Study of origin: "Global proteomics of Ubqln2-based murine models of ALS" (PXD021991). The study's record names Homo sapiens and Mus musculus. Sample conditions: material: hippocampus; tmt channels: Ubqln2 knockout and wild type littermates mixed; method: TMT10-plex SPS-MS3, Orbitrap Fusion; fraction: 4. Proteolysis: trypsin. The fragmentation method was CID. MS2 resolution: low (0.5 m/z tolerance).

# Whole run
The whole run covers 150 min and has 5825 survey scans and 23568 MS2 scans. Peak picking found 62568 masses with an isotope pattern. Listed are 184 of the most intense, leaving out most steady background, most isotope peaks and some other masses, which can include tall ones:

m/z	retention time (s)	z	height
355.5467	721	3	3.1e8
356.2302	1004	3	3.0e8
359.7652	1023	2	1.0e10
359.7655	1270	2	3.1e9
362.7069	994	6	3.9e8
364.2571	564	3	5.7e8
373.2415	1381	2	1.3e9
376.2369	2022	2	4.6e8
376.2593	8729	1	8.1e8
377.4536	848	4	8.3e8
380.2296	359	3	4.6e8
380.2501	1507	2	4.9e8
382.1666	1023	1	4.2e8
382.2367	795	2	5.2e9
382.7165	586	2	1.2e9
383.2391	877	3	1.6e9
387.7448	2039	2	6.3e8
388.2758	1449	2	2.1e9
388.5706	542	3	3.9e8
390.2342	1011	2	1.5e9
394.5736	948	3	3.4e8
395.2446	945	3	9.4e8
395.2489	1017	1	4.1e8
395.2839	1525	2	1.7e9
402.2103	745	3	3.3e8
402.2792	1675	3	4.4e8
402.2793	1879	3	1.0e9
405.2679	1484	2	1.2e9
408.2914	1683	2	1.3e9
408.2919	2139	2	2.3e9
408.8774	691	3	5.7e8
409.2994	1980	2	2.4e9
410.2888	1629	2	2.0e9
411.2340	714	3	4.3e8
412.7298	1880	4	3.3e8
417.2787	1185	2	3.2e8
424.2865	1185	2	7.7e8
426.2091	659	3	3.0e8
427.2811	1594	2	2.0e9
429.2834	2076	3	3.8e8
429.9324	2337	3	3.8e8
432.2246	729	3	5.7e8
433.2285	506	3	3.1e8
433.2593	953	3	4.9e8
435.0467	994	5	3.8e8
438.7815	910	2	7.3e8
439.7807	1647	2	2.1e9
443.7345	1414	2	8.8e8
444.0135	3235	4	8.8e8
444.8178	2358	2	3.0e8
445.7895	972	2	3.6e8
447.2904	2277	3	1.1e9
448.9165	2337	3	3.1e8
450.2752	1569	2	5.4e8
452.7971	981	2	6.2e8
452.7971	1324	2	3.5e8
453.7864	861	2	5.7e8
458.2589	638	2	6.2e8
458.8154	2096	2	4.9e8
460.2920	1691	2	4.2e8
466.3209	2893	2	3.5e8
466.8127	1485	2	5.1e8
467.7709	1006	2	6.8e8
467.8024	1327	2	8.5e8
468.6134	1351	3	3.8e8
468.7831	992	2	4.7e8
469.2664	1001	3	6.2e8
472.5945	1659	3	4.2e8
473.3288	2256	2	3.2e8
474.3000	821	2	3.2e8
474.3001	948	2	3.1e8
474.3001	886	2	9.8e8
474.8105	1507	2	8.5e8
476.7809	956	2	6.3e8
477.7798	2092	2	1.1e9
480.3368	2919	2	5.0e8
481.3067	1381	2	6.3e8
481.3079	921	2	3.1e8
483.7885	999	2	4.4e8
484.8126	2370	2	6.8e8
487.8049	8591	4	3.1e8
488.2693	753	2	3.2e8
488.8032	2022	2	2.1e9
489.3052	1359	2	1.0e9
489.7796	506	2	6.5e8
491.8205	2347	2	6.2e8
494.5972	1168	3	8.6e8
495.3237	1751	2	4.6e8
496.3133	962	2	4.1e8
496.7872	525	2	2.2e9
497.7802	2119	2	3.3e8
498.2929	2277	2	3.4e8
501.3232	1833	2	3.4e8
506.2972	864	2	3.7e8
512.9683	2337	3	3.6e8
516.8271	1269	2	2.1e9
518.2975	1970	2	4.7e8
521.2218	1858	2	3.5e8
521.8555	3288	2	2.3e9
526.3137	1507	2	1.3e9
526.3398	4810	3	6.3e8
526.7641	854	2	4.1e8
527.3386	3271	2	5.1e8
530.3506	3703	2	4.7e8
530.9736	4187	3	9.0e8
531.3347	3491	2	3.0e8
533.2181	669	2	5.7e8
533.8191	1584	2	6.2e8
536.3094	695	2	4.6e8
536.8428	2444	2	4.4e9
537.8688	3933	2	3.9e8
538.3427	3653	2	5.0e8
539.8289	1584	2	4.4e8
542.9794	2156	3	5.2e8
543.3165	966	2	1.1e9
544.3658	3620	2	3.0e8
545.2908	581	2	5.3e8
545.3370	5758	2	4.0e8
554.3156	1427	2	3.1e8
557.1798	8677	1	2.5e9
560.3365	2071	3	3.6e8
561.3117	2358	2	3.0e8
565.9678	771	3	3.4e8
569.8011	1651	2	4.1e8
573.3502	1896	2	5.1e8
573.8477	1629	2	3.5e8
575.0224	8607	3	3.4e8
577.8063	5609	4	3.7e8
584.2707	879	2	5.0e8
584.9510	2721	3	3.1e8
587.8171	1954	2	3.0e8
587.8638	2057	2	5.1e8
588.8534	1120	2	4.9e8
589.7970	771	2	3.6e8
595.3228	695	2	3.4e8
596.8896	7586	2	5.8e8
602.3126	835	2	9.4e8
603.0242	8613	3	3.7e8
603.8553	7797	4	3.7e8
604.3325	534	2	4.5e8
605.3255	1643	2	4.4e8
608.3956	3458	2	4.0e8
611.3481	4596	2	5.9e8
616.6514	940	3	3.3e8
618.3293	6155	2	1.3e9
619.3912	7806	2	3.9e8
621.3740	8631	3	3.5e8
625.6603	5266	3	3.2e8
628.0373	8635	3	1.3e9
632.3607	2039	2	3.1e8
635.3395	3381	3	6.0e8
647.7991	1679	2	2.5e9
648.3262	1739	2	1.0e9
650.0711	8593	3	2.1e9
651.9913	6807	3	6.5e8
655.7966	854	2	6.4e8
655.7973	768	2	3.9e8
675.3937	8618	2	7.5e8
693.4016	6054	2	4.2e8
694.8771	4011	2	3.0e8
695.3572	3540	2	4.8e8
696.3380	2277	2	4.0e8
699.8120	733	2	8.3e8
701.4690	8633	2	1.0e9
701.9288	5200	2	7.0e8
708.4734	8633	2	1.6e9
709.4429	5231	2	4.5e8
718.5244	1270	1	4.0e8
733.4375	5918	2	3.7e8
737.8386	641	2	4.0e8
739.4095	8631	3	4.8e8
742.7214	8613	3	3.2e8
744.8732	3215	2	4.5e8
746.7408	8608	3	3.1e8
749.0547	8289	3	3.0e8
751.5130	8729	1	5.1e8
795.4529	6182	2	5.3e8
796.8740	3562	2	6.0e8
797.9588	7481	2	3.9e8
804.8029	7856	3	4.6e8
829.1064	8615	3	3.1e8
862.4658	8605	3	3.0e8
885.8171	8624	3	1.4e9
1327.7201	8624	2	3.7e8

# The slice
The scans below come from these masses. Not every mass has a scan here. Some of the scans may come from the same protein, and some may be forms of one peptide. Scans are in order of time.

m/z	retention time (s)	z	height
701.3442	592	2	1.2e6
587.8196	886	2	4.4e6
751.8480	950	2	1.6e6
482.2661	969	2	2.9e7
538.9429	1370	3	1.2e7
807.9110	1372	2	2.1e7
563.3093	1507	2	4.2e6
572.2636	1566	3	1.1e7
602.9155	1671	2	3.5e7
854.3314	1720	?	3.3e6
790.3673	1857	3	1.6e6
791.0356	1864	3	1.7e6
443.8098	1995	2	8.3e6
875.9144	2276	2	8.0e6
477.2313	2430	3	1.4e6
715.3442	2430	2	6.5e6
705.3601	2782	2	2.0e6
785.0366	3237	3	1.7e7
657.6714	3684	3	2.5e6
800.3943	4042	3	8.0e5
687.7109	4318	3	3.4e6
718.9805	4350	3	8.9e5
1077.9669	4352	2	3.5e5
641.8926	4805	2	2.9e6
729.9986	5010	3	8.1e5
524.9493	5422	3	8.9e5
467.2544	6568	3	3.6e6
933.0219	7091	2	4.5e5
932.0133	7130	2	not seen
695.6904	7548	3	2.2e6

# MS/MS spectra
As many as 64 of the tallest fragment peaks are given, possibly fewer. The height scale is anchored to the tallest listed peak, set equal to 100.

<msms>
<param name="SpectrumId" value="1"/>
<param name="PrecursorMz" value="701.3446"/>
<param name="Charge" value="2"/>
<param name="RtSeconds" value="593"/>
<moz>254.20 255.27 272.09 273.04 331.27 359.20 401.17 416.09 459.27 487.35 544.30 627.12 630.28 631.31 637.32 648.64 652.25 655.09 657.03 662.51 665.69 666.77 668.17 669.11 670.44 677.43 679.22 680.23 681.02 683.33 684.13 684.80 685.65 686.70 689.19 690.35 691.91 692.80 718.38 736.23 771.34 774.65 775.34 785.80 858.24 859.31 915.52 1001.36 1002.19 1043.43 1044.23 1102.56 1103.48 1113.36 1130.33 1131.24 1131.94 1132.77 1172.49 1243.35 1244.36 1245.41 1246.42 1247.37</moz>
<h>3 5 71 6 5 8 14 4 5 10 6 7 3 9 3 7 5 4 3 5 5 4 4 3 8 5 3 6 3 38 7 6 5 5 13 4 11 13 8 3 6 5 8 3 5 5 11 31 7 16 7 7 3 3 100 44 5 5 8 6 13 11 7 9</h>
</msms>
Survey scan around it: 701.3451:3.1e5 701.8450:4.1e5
What each peak is: 272.09 y2 +PR, 401.17 y3 +E, 627.12 y5 +PE, 771.34 y7 +SG, 858.24 y8 +S, 915.52 y9 +G, 1043.43 y11 +GA, 359.20 b1 +(+229.16)-E, 416.09 b2 +G, 487.35 b3 +A, 544.30 b4 +G, 631.31 b5 +S, 718.38 b6 +S, 775.34 b7 +G, 1001.36 b9 +PE, 1130.33 b10 +E, 254.20 y2-H2O, 331.27 a1, 459.27 a3, 1002.19 b9 M+1, 1131.24 b10 M+1
Rank 1: (+229.16)-EGAGSSGPEEPR
Posterior probability: 99%

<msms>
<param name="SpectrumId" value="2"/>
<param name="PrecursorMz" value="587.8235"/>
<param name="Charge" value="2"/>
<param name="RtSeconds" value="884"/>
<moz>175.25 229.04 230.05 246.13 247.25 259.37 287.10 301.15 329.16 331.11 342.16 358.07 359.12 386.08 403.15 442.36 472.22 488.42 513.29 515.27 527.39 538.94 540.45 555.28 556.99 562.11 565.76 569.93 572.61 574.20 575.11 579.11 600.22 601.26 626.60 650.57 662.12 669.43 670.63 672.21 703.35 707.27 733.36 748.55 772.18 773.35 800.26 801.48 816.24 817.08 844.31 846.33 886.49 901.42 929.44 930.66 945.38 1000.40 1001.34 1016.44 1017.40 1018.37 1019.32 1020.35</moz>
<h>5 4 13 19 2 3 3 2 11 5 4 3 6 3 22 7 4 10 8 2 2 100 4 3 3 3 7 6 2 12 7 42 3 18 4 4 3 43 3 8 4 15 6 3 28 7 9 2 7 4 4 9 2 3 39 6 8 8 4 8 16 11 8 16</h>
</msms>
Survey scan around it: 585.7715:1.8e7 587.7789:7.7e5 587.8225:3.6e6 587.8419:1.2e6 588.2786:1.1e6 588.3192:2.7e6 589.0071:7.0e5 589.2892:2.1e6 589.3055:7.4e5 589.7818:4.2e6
What each peak is: 403.15 y3 +NNR, 662.12 y6 +SGD, 733.36 y7 +A, 846.33 y8 +L, 329.16 b1 +(+229.16)-V, 442.36 b2 +L, 513.29 b3 +A, 886.49 b7, 1000.40 b8 +N, 386.08 y3-NH3, 301.15 a1, 579.11 prec-H2O^2+, 1001.34 b8 M+1
Rank 1: (+229.16)-VLASGDNNR
Posterior probability: 99%

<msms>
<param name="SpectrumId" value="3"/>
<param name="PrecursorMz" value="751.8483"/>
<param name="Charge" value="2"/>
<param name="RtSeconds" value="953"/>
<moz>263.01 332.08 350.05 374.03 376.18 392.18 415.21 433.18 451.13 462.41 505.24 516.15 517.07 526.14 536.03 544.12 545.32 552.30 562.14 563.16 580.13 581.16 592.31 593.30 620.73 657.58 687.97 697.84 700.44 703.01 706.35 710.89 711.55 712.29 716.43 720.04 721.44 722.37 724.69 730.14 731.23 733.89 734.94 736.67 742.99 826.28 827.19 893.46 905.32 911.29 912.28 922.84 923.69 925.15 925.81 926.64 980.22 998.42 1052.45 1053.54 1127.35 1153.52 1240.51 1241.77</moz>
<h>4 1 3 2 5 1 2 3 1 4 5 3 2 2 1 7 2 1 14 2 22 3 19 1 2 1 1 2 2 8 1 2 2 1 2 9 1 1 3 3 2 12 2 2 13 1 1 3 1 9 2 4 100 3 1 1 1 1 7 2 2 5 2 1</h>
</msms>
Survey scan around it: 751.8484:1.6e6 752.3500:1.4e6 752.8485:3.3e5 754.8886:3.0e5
What each peak is: 376.18 y1 +K(+229.16), 505.24 y2 +E, 592.31 y3 +S, 923.69 y6 +PAY, 462.41 y6^2+, 1052.45 y7 +E, 1153.52 y8 +T, 1240.51 y9 +S, 620.73 y9^2+, 263.01 b2 +M(+15.99)D, 350.05 b3 +S, 580.13 b5 +TE, 911.29 b8 +PAY, 1127.35 b10 +SE, 433.18 b4-H2O, 562.14 b5-H2O, 730.14 b7-H2O, 742.99 prec-H2O^2+, 563.16 b5-H2O M+1, 581.16 b5 M+1, 593.30 y3 M+1, 731.23 b7-H2O M+1, 912.28 b8 M+1, 1053.54 y7 M+1
Rank 1: M(+15.99)DSTEPAYSEK(+229.16)
Posterior probability: 99%

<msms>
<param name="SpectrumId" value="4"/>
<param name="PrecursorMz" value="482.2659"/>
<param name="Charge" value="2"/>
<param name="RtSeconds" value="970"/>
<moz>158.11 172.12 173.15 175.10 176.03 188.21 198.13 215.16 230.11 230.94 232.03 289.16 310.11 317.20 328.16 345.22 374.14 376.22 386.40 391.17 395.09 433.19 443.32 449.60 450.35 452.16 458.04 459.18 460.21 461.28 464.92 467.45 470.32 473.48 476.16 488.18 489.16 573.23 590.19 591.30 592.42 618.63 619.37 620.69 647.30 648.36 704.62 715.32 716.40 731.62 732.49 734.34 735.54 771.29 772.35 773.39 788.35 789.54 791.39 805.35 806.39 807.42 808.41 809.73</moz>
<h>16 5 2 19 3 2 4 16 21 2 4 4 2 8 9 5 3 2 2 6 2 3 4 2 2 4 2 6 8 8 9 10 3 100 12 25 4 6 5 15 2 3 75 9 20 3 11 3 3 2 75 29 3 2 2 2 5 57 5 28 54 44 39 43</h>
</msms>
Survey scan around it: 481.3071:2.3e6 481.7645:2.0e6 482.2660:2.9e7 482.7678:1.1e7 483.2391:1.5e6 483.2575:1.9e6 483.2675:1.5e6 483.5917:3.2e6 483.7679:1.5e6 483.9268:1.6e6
What each peak is: 175.10 y1 +R, 232.03 y2 +G, 345.22 y3 +L, 476.16 y4 +M, 590.19 y5 +N, 647.30 y6 +G, 317.20 b1 +(+229.16)-S, 374.14 b2 +G, 488.18 b3 +N, 619.37 b4 +M, 732.49 b5 +L, 789.54 b6 +G, 158.11 y1-NH3, 215.16 y2-NH3, 328.16 y3-NH3, 459.18 y4-NH3, 573.23 y5-NH3, 470.32 b3-H2O, 715.32 b5-NH3, 289.16 a1, 460.21 a3, 591.30 a4, 473.48 prec-H2O^2+, 489.16 b3 M+1, 648.36 y6 M+1
Rank 1: (+229.16)-SGNMLGR
Posterior probability: 99%

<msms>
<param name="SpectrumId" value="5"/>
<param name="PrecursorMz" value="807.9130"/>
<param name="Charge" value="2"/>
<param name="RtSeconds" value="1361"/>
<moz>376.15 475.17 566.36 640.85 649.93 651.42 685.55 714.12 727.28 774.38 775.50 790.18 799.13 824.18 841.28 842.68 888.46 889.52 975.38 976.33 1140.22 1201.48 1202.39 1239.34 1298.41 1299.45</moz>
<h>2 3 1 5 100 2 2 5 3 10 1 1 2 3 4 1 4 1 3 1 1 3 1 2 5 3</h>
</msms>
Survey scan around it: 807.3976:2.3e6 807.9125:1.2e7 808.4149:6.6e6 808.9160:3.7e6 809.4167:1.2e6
What each peak is: 376.15 y1 +K(+229.16), 475.17 y2 +V, 774.38 y5 +PSD, 888.46 y6 +N, 975.38 y7 +S, 1201.48 y9 +PE, 1298.41 y10 +P, 649.93 y10^2+, 685.55 y11^2+ +A, 714.12 y12^2+ +G, 727.28 b8, 841.28 b9 +N, 1239.34 b13, 640.85 y10-H2O^2+, 824.18 b9-NH3, 775.50 y5 M+1, 889.52 y6 M+1, 976.33 y7 M+1, 1202.39 y9 M+1, 1299.45 y10 M+1
Rank 1: TSGAPPESNPSDVK(+229.16)
Posterior probability: 99%

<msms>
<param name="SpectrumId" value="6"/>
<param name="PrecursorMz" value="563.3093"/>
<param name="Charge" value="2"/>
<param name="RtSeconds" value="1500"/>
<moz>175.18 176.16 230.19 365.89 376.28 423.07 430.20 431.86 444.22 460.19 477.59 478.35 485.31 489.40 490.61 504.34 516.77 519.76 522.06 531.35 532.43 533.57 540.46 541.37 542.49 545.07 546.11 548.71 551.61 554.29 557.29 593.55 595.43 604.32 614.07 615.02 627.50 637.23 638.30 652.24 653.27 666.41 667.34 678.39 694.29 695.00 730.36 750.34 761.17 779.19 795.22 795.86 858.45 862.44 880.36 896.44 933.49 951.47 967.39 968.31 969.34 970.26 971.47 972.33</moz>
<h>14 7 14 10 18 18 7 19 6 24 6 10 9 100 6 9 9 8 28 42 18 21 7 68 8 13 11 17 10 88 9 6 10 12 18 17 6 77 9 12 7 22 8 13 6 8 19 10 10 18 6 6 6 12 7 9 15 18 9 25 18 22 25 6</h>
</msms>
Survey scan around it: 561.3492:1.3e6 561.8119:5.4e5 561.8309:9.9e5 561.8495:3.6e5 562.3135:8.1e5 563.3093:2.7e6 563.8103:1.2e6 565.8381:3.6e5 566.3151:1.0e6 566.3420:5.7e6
What each peak is: 175.18 y1 +R, 595.43 y5, 666.41 y6 +A, 795.22 y7 +E, 460.19 b2 +(+229.16)-TE, 531.35 b3 +A, 678.39 b4 +F, 880.36 b6 +TT, 951.47 b7 +A, 430.20 y4-H2O, 862.44 b6-H2O, 933.49 b7-H2O, 554.29 prec-H2O^2+, 532.43 b3 M+1, 667.34 y6 M+1
Rank 1: (+229.16)-TEAFTTAR
Posterior probability: 99%

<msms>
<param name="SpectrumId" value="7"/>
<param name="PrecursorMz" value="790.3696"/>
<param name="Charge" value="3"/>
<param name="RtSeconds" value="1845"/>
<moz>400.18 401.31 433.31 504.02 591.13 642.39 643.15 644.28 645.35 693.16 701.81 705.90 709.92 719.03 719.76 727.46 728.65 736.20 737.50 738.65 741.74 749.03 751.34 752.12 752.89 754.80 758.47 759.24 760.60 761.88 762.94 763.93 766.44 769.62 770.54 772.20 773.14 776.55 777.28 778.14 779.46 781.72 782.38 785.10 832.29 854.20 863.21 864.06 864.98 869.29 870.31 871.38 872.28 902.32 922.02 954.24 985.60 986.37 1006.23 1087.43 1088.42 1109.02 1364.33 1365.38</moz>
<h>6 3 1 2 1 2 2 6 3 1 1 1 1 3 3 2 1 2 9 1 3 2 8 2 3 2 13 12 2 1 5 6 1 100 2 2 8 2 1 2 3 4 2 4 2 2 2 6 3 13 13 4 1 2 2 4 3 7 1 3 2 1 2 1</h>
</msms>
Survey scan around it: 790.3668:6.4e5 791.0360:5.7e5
What each peak is: 400.18 y4, 643.15 y6 +NE, 772.20 y7 +E, 869.29 y8 +P, 644.28 b4, 1087.43 b9, 985.60 b16^2+, 782.38 y14-H2O^2+, 645.35 b4 M+1, 1088.42 b9 M+1
Rank 1: (+229.16)-TTPDGSIGEM(+15.99)EHPENEPAGR
Posterior probability: 90%

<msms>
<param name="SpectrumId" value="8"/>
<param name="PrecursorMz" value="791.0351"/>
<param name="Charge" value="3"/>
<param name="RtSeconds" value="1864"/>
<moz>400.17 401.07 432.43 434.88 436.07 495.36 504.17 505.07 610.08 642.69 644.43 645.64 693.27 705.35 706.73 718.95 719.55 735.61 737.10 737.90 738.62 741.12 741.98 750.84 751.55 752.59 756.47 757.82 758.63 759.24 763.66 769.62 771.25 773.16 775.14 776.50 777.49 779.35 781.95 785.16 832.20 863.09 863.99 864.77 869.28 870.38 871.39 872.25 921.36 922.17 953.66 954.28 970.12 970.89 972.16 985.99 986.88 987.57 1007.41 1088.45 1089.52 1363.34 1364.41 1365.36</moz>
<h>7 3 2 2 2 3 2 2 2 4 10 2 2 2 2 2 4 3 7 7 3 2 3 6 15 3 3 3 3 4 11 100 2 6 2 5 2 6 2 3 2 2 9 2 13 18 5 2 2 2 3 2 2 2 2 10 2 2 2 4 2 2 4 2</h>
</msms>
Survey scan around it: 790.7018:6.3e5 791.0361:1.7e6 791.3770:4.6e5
What each peak is: 400.17 y4, 870.38 y8, 970.12 y18^2+, 750.84 b12^2+, 985.99 b16^2+, 644.43 b4 or y6, 863.99 y16^2+ or b14^2+, 871.39 y8 M+1
Rank 1: (+229.16)-TTPDGSIGEM(+15.99)EHPEN(+0.98)EPAGR picked at isotope +1
Posterior probability: 35%

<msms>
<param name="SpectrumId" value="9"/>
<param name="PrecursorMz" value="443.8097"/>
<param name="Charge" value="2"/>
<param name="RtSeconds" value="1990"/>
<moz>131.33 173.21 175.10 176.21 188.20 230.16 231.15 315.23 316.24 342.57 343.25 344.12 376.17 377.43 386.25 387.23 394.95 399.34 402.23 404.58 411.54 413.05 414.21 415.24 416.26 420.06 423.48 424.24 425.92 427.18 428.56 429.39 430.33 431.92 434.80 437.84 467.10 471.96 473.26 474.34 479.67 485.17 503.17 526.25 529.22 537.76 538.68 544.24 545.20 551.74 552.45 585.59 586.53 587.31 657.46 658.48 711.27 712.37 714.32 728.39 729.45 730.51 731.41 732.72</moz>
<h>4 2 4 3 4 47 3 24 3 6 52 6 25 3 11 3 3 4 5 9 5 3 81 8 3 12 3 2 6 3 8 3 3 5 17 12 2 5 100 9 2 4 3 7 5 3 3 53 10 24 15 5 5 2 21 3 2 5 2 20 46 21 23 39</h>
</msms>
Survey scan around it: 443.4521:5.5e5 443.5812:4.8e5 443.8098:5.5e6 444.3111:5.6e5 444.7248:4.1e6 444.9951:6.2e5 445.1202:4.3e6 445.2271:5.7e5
What each peak is: nothing assigned
Rank 1: unidentified

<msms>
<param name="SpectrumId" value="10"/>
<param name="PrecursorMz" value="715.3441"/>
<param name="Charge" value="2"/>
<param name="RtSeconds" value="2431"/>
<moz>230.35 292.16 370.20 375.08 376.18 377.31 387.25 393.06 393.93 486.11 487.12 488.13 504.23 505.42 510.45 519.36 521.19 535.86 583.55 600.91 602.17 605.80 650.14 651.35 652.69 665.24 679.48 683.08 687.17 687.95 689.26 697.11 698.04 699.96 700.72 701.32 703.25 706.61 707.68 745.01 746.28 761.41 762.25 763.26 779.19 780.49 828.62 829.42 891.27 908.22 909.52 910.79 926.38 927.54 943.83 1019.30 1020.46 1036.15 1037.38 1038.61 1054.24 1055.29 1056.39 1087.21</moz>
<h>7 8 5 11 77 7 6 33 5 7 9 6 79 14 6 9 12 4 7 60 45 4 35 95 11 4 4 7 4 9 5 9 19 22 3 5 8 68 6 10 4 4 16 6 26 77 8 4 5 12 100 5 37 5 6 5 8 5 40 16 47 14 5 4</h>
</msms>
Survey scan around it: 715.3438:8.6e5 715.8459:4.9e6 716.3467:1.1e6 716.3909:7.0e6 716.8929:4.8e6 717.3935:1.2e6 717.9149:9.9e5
What each peak is: 376.18 y1 +K(+229.16), 504.23 y2 +Q, 651.35 y3 +F, 780.49 y4 +E, 909.52 y5 +E, 1037.38 y6 +Q, 519.36 y6^2+, 600.91 y7^2+ +Y, 393.06 b3 +NDY, 521.19 b4 +Q, 650.14 b5 +E, 779.19 b6 +E, 926.38 b7 +F, 1054.24 b8 +Q, 1020.46 y6-NH3, 375.08 b3-H2O, 762.25 b6-NH3, 908.22 b7-H2O, 706.61 prec-H2O^2+, 377.31 y1 M+1, 393.93 b3 M+1, 505.42 y2 M+1, 927.54 b7 M+1, 1055.29 b8 M+1
Rank 1: NDYQEEFQK(+229.16)
Posterior probability: 99%

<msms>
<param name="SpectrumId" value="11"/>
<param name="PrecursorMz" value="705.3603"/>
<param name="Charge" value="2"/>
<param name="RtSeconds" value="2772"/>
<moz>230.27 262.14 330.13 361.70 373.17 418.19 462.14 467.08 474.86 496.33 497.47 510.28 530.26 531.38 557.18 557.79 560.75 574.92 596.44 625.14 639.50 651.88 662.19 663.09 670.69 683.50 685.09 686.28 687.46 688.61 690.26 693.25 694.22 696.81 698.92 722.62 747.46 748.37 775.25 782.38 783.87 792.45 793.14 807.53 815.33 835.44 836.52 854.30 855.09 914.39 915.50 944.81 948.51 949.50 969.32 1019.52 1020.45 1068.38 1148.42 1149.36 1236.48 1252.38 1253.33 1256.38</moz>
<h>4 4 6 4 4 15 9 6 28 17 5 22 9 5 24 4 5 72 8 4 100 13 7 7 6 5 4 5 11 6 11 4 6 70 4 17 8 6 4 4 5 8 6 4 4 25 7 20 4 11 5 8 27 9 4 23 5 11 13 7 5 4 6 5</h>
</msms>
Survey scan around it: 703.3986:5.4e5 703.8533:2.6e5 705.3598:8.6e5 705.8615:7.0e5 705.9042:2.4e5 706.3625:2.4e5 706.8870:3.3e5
What each peak is: 262.14 y2 +EN, 462.14 y4 +AE, 914.39 y8, 496.33 b2 +(+229.16)-EH, 835.44 b5 +PEI, 418.19 b5^2+, 948.51 b6 +L, 474.86 b6^2+, 1019.52 b7 +A, 510.28 b7^2+, 574.92 b8^2+ +E, 639.50 b9^2+ +E, 373.17 y3-H2O, 557.18 y5-H2O, 696.81 prec-H2O^2+, 497.47 b2 M+1, 836.52 b5 M+1, 915.50 y8 M+1, 949.50 b6 M+1, 1020.45 b7 M+1
Rank 1: (+229.16)-EHPEILAEEN
Posterior probability: 99%

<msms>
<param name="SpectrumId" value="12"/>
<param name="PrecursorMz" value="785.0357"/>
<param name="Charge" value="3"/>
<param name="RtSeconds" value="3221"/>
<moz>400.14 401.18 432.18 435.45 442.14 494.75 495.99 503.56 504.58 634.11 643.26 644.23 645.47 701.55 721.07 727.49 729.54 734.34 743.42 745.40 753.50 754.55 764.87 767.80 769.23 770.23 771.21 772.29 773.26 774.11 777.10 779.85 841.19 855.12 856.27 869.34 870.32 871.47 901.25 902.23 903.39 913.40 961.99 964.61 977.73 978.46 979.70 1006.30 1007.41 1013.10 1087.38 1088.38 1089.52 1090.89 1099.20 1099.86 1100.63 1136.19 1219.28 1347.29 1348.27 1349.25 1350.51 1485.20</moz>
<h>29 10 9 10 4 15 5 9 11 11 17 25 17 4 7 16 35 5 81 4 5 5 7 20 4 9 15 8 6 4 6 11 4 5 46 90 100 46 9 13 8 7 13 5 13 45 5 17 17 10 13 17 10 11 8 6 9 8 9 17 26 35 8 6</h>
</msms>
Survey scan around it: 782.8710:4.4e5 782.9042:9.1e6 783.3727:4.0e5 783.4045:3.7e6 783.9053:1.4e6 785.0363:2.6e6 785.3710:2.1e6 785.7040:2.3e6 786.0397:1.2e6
Compared with scan 7, the neutral mass is about 16.00 Da lighter. Recurring here: that scan's b4, b9, y4, y6 and y8. Moved by the same mass, divided by the ion's charge: that scan's b16^2+ to 977.73.
What each peak is: 400.14 y4, 643.26 y6 +NE, 869.34 y8 +PE, 1006.30 y9 +H, 503.56 y9^2+, 634.11 y11^2+ +ME, 432.18 b2 +(+229.16)-TT, 644.23 b4 +PD, 901.25 b7 +GSI, 1087.38 b9 +GE, 856.27 b14^2+, 977.73 b16^2+ +NE, 770.23 b6-H2O, 401.18 y4 M+1
Rank 1: (+229.16)-TTPDGSIGEMEHPENEPAGR
Posterior probability: 99%

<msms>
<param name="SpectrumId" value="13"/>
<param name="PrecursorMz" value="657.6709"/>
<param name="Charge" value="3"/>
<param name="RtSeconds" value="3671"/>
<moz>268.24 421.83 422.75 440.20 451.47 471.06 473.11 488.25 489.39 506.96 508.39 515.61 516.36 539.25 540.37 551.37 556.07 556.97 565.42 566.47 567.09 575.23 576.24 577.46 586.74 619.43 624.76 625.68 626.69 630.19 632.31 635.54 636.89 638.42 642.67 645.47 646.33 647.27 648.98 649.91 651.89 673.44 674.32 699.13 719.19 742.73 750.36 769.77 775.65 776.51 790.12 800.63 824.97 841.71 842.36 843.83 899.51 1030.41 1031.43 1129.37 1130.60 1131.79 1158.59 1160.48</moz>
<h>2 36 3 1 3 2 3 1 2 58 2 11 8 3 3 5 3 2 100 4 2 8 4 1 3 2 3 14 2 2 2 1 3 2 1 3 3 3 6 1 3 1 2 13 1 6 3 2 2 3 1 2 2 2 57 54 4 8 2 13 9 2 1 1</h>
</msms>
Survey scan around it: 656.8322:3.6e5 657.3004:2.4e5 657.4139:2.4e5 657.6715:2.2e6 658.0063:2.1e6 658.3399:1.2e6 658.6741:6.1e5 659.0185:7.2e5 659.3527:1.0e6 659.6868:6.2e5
What each peak is: 575.23 y5, 674.32 y6 +V, 842.36 y8 +PA, 421.83 y8^2+, 1030.41 b8, 515.61 b8^2+, 1129.37 b9 +V, 565.42 b9^2+, 699.13 b12^2+ +PAV, 506.96 b8-H2O^2+, 576.24 y5 M+1, 1031.43 b8 M+1
Rank 1: (+229.16)-SAEDPATEVPAVSQNAR
Posterior probability: 90%

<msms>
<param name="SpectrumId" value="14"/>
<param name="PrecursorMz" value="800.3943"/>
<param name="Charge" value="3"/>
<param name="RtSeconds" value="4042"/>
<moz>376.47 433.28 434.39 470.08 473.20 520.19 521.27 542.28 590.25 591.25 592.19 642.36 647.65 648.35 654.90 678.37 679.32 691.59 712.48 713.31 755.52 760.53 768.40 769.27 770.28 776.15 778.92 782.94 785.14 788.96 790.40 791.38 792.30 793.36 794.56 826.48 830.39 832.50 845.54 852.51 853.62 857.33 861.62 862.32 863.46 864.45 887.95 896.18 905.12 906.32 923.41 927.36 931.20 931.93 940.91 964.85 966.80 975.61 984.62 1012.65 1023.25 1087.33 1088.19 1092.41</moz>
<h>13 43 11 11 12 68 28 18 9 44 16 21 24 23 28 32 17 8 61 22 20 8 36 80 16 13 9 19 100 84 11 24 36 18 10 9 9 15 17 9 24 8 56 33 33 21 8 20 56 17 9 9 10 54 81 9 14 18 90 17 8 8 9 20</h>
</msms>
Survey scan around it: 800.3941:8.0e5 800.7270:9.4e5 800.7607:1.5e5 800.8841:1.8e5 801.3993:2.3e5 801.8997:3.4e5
What each peak is: 433.28 y2 +GK(+229.16), 520.19 y3 +S, 591.25 y4 +A, 678.37 y5 +S, 792.30 y6 +N, 590.25 b10^2+, 647.65 b11^2+ +D, 712.48 b12^2+ +E, 769.27 b13^2+ +I, 861.62 b15^2+ +AN, 905.12 b16^2+ +S, 940.91 b17^2+ +A, 1012.65 b19^2+ +SG, 852.51 b15-H2O^2+, 434.39 y2 M+1, 521.27 y3 M+1, 592.19 y4 M+1, 679.32 y5 M+1, 793.36 y6 M+1
Rank 1: HAEQERDELADEIANSASGK(+229.16)
Posterior probability: 99%

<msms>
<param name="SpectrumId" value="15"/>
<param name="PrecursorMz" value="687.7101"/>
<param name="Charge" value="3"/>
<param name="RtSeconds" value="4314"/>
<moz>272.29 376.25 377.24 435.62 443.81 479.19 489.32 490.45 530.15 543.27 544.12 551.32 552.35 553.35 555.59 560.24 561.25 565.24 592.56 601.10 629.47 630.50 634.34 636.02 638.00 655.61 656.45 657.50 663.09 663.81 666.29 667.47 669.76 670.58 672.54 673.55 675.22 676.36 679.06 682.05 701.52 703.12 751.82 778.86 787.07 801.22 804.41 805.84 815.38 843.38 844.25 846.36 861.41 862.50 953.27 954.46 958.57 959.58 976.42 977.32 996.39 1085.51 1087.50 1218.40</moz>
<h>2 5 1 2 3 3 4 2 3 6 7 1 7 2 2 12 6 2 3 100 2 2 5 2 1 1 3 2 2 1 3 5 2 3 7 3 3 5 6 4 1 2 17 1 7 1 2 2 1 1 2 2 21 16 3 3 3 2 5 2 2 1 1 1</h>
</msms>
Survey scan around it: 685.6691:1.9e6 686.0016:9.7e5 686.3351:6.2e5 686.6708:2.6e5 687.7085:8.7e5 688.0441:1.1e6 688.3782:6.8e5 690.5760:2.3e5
What each peak is: 376.25 y1 +K(+229.16), 489.32 y2 +I, 560.24 y3 +A, 675.22 y4 +D, 861.41 y6 +GE, 976.42 y7 +N(+0.98), 443.81 b6^2+, 479.19 b7^2+ +A, 1085.51 b8 +Q, 601.10 b9^2+ +N(+0.98), 629.47 b10^2+ +G, 751.82 b12^2+ +ED, 787.07 b13^2+ +A, 377.24 y1 M+1, 490.45 y2 M+1, 561.25 y3 M+1, 977.32 y7 M+1
Rank 1: (+229.16)-RLGC(+57.02)VAAQN(+0.98)GEDAIK(+229.16)
Posterior probability: 98%

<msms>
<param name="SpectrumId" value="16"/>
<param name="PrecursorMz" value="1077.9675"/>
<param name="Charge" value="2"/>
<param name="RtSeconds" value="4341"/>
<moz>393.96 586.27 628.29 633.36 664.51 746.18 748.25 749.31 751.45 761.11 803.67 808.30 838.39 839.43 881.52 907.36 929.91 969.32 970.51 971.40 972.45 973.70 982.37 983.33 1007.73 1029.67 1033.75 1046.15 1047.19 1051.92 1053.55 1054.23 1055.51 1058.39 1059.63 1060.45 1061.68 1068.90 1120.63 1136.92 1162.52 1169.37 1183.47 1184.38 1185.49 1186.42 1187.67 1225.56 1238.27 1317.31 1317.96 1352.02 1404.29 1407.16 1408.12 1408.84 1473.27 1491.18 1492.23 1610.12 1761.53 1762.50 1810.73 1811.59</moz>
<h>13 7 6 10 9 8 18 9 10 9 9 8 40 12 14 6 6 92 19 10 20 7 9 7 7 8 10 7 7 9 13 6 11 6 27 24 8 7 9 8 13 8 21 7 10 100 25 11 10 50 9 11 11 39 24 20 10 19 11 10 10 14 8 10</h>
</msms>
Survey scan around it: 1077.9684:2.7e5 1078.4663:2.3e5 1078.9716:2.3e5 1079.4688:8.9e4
What each peak is: 393.96 y4, 751.45 y8, 838.39 y9 +S, 969.32 y10 +M, 1183.47 y12 +TI, 1810.73 y18, 746.18 b5, 972.45 b7 +PE, 1186.42 b9 +TI, 1317.31 b10 +M, 1404.29 b11 +S, 1761.53 b15, 1055.51 b8-H2O, 1169.37 b9-NH3, 1068.90 prec-H2O^2+, 839.43 y9 M+1, 970.51 y10 M+1, 1184.38 y12 M+1, 1811.59 y18 M+1
Rank 1: (+229.16)-DDGDNPETIMSSGNVNSSS
Posterior probability: 90%

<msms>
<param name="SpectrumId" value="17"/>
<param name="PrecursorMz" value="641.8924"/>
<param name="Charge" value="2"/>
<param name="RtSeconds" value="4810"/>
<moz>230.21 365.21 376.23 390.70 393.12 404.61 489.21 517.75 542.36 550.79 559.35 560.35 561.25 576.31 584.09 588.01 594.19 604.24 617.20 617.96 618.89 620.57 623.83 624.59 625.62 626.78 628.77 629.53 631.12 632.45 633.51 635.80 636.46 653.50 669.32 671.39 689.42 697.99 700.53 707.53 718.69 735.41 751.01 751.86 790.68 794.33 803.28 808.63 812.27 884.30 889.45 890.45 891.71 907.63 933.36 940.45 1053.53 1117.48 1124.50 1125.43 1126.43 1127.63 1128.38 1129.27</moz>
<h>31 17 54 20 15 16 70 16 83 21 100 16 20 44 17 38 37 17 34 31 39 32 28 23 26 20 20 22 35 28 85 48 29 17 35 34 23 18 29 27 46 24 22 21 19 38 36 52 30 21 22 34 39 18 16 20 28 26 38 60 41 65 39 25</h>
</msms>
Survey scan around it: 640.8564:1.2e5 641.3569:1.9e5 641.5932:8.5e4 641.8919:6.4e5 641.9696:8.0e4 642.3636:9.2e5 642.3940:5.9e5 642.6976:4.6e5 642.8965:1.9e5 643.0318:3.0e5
What each peak is: 376.23 y1 +K(+229.16), 489.21 y2 +L, 576.31 y3 +S, 689.42 y4 +L, 803.28 y5 +N, 890.45 y6 +S, 393.12 b1 +(+229.16)-Y, 594.19 b3 +SN, 794.33 b5 +LS, 889.45 b6-H2O, 365.21 a1
Rank 1: (+229.16)-YSNLSLK(+229.16)
Posterior probability: 99%

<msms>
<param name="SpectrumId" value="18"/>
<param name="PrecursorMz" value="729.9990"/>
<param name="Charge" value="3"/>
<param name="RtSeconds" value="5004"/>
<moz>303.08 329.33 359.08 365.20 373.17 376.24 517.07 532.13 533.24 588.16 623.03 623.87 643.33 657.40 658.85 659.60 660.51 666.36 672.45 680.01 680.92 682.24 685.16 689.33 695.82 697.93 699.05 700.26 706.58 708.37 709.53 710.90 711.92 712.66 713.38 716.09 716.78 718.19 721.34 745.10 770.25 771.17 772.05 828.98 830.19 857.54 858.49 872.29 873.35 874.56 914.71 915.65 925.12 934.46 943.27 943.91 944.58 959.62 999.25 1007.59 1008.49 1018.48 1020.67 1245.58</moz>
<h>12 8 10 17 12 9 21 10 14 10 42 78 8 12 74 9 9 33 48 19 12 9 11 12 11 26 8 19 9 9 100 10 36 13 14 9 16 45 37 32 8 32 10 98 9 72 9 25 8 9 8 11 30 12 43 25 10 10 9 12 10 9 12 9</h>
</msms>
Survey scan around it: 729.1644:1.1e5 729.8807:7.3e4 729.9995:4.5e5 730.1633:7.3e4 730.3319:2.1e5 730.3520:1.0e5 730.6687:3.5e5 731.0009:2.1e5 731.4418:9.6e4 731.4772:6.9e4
What each peak is: 373.17 y3 +PTR, 533.24 y4 +C(+57.02), 365.20 y6^2+ +PV, 1245.58 y10, 623.03 y10^2+, 658.85 y11^2+ +A, 709.53 y12^2+ +T, 745.10 y13^2+ +A, 828.98 y15^2+ +PA, 943.91 y18^2+ +GDG, 303.08 b2 +(+42.01)-ME, 532.13 b5 +GDG, 700.26 b7 +PA, 771.17 b8 +A, 872.29 b9 +T, 666.36 b13^2+, 1007.59 b19^2+, 682.24 b7-H2O, 657.40 b13-H2O^2+, 721.34 b14-H2O^2+, 857.54 y7 or y16^2+, 772.05 b8 M+1, 873.35 b9 M+1
Rank 1: (+42.01)-MEGDGPAATAPQYQPVC(+57.02)PTR
Posterior probability: 99%

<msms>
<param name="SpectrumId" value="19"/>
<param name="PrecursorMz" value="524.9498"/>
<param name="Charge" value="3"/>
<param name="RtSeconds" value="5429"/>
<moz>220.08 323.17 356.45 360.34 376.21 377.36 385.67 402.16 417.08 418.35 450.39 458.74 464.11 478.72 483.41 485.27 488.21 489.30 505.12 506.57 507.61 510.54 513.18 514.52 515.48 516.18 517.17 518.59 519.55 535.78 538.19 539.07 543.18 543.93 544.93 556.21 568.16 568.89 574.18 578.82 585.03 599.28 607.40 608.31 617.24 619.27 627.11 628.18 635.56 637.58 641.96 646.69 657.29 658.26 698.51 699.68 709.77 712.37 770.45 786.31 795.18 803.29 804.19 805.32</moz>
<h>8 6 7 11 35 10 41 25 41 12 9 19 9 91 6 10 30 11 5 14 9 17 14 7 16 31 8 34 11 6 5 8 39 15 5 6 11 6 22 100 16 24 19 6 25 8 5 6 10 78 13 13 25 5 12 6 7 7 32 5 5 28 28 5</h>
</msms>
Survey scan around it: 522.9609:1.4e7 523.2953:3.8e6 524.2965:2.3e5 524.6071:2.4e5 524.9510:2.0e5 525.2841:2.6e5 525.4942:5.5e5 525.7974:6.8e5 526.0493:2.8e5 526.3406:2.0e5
What each peak is: 417.08 y4, 488.21 y5 +A, 617.24 y6 +E, 803.29 y7 +W, 402.16 y7^2+, 458.74 y8^2+ +L, 515.48 y9^2+ +I, 657.29 b4, 770.45 b5 +L, 478.72 b6^2+ +W, 543.18 b7^2+ +E, 578.82 b8^2+ +A, 607.40 b9^2+ +G, 786.31 y7-NH3, 516.18 a3, 489.30 y5 M+1, 658.26 b4 M+1
Rank 1: (+229.16)-DAQILWEAGGQR
Posterior probability: 99%

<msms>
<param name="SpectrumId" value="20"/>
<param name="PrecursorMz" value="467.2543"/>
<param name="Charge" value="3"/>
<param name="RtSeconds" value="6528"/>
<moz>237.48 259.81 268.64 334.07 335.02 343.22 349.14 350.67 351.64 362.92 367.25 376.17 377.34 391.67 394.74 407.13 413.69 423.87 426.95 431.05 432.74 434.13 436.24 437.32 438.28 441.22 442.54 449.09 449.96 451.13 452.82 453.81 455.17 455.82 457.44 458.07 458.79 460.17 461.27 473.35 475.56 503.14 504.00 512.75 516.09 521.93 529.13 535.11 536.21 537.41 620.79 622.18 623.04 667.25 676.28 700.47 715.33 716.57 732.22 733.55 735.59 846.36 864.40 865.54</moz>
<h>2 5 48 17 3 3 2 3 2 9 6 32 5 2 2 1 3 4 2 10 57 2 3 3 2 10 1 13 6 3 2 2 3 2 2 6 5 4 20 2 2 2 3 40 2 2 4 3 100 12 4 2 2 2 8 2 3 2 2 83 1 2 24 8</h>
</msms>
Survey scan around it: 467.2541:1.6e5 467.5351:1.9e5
What each peak is: 376.17 y1 +K(+229.16), 536.21 y2 +C(+57.02), 268.64 y2^2+, 667.25 y3 +M, 334.07 y3^2+, 362.92 y4^2+ +G, 436.24 y5^2+ +F, 343.22 b1 +(+229.16)-I, 676.28 b4 +ADF, 367.25 b5^2+ +G, 864.40 b6 +M, 432.74 b6^2+, 512.75 b7^2+ +C(+57.02), 715.33 b5-H2O, 461.27 prec-H2O^3+, 377.34 y1 M+1, 537.41 y2 M+1, 865.54 b6 M+1
Rank 1: (+229.16)-IADFGMC(+57.02)K(+229.16)
Posterior probability: 50%
Also possible: (+229.16)-LADFGMC(+57.02)K(+229.16) (confidence 50%)

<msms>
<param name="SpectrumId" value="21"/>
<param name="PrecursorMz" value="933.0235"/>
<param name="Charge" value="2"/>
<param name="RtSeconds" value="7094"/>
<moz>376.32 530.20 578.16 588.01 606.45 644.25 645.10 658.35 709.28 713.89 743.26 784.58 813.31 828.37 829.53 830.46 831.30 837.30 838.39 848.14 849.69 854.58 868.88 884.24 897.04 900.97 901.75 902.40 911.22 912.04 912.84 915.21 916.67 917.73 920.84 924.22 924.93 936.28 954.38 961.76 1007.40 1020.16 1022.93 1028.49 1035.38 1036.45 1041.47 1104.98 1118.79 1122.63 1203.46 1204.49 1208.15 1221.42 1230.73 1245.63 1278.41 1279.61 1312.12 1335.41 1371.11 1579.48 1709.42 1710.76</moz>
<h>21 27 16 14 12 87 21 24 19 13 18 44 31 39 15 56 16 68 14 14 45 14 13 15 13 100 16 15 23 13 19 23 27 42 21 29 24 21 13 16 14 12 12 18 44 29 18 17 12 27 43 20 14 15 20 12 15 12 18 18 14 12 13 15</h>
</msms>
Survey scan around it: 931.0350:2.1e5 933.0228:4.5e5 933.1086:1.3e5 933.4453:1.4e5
What each peak is: 376.32 y1 +K(+229.16), 530.20 y3 +PG, 644.25 y5 +GG, 743.26 y6 +V, 830.46 y7 +S, 1028.49 y9 +VV, 578.16 b4, 709.28 b5 +M, 837.30 b6 +Q, 936.28 b7 +V, 1035.38 b8 +V, 1122.63 b9 +S, 1221.42 b10 +V, 1278.41 b11 +G, 1335.41 b12 +G, 813.31 y7-NH3, 1203.46 b10-H2O, 924.22 prec-H2O^2+, 645.10 y5 M+1, 831.30 y7 M+1, 838.39 b6 M+1, 1036.45 b8 M+1
Rank 1: (+229.16)-GSFGMQVVSVGGPGK(+229.16)
Posterior probability: 99%

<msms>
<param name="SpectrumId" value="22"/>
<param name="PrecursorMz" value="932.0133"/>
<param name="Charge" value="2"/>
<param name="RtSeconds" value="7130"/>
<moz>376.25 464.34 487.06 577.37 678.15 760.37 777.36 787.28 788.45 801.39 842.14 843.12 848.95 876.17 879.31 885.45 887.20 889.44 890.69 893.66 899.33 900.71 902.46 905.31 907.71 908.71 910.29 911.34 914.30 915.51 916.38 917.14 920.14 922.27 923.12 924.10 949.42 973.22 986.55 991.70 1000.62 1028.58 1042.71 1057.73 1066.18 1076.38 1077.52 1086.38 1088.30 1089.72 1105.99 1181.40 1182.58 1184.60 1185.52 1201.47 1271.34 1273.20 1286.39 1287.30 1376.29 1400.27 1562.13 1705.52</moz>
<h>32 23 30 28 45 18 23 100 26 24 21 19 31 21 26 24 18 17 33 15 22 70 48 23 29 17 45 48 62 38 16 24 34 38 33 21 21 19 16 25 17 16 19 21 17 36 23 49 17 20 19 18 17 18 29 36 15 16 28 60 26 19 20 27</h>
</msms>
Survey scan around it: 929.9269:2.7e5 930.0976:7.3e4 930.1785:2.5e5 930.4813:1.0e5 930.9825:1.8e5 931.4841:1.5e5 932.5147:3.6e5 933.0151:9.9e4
What each peak is: 487.06 y4, 787.28 y7 +QAT, 902.46 y8 +D, 973.22 y9 +A, 1086.38 y10 +L, 1185.52 y11 +V, 1286.39 y12 +T, 464.34 b2 +(+229.16)-AY, 577.37 b3 +L, 678.15 b4 +T, 777.36 b5 +V, 890.69 b6 +L, 1076.38 b8 +AD, 788.45 y7 M+1, 1077.52 b8 M+1
Rank 1: (+229.16)-AYLTVLADQATPTNR
Posterior probability: 99%

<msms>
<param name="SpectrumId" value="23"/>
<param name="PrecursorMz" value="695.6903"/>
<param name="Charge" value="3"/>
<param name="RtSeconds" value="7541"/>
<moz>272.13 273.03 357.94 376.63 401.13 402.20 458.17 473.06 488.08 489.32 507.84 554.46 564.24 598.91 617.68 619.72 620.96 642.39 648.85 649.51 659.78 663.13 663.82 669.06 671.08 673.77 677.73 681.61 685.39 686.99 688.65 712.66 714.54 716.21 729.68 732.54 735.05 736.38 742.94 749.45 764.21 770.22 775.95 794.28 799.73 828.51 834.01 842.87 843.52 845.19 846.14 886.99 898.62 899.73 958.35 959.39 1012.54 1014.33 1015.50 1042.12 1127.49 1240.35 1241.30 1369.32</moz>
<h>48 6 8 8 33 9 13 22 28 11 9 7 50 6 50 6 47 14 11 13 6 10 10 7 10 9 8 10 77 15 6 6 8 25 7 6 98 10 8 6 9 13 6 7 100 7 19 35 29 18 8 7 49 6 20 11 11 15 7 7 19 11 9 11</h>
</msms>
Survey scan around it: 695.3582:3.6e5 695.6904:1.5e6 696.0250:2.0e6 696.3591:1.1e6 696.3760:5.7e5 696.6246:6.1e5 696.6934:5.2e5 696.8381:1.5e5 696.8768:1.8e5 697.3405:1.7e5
What each peak is: 272.13 y2 +PR, 401.13 y3 +E, 488.08 y4 +S, 716.21 y6 +VE, 845.19 y7 +E, 958.35 y8 +L, 686.99 y12^2+, 458.17 b2 +(+229.16)-DL, 642.39 b4 +PS, 770.22 b6 +AG, 1014.33 b8 +DE, 507.84 b8^2+, 1127.49 b9 +I, 564.24 b9^2+, 1240.35 b10 +L, 620.96 b10^2+, 685.39 b11^2+ +E, 735.05 b12^2+ +V, 799.73 b13^2+ +E, 842.87 b14^2+ +S, 677.73 y12-H2O^2+, 834.01 b14-H2O^2+, 898.62 b15-H2O^2+, 402.20 y3 M+1, 846.14 y7 M+1, 959.39 y8 M+1, 1015.50 b8 M+1, 1241.30 b10 M+1
Rank 1: (+229.16)-DLPSAGDEILEVESEPR
Posterior probability: 99%

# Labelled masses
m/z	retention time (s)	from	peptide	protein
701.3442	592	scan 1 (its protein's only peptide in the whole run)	(+229.16)-EGAGSSGPEEPR	Bin2 (rests on one peptide)
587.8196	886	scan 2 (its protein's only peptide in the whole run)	(+229.16)-VLASGDNNR	Pla2g15 (rests on one peptide)
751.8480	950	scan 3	M(+15.99)DSTEPAYSEK(+229.16)	Eef1a2
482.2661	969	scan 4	(+229.16)-SGNMLGR	Wdfy1
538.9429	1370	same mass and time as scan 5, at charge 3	TSGAPPESNPSDVK(+229.16)	Nfasc
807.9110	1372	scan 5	TSGAPPESNPSDVK(+229.16)	Nfasc
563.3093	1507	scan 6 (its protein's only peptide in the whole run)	(+229.16)-TEAFTTAR	Abcd2 (rests on one peptide)
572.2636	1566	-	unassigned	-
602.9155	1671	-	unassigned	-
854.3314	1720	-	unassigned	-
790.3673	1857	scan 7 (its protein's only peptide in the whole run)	(+229.16)-TTPDGSIGEM(+15.99)EHPENEPAGR	Pcdh1 (rests on one peptide)
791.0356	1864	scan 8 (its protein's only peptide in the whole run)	(+229.16)-TTPDGSIGEM(+15.99)EHPEN(+0.98)EPAGR picked at isotope +1 (only a guess)	Pcdh1, if the peptide is right (rests on one peptide)
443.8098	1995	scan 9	unassigned	-
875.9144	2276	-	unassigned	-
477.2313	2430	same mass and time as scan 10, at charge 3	NDYQEEFQK(+229.16)	Rnpep
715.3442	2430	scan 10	NDYQEEFQK(+229.16)	Rnpep
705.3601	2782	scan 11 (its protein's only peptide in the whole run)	(+229.16)-EHPEILAEEN	Thg1l (rests on one peptide)
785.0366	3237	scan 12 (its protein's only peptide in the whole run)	(+229.16)-TTPDGSIGEMEHPENEPAGR	Pcdh1 (rests on one peptide)
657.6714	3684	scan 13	(+229.16)-SAEDPATEVPAVSQNAR	Apc
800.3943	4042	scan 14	HAEQERDELADEIANSASGK(+229.16)	Myh10
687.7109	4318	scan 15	(+229.16)-RLGC(+57.02)VAAQN(+0.98)GEDAIK(+229.16)	Prkce
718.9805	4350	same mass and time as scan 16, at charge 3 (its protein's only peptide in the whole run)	(+229.16)-DDGDNPETIMSSGNVNSSS	S1pr1 (rests on one peptide)
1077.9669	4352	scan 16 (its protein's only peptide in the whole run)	(+229.16)-DDGDNPETIMSSGNVNSSS	S1pr1 (rests on one peptide)
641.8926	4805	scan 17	(+229.16)-YSNLSLK(+229.16)	Emb
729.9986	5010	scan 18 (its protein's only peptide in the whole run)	(+42.01)-MEGDGPAATAPQYQPVC(+57.02)PTR	Ntaq1 (rests on one peptide)
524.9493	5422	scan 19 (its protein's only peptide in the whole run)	(+229.16)-DAQILWEAGGQR	Tmem229a (rests on one peptide)
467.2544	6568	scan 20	(+229.16)-IADFGMC(+57.02)K(+229.16) (I or L uncertain)	Prkce (or a close relative)
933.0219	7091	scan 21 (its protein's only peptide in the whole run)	(+229.16)-GSFGMQVVSVGGPGK(+229.16)	Fam120c (rests on one peptide)
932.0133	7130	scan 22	(+229.16)-AYLTVLADQATPTNR	Nfasc
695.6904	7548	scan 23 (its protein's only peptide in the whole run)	(+229.16)-DLPSAGDEILEVESEPR	Mtif2 (rests on one peptide)

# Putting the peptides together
- Scans 5 and 22: 2 peptides of Neurofascin (Nfasc, Q810U3). These scans cover residues 605-619 and 722-735 of its 1240 residues.
- Scans 15 and 20: 2 peptides of Protein kinase C epsilon type (Prkce, P16054). These scans cover residues 548-555 and 649-663 of its 737 residues. 1 of the peptides could also come from a close relative.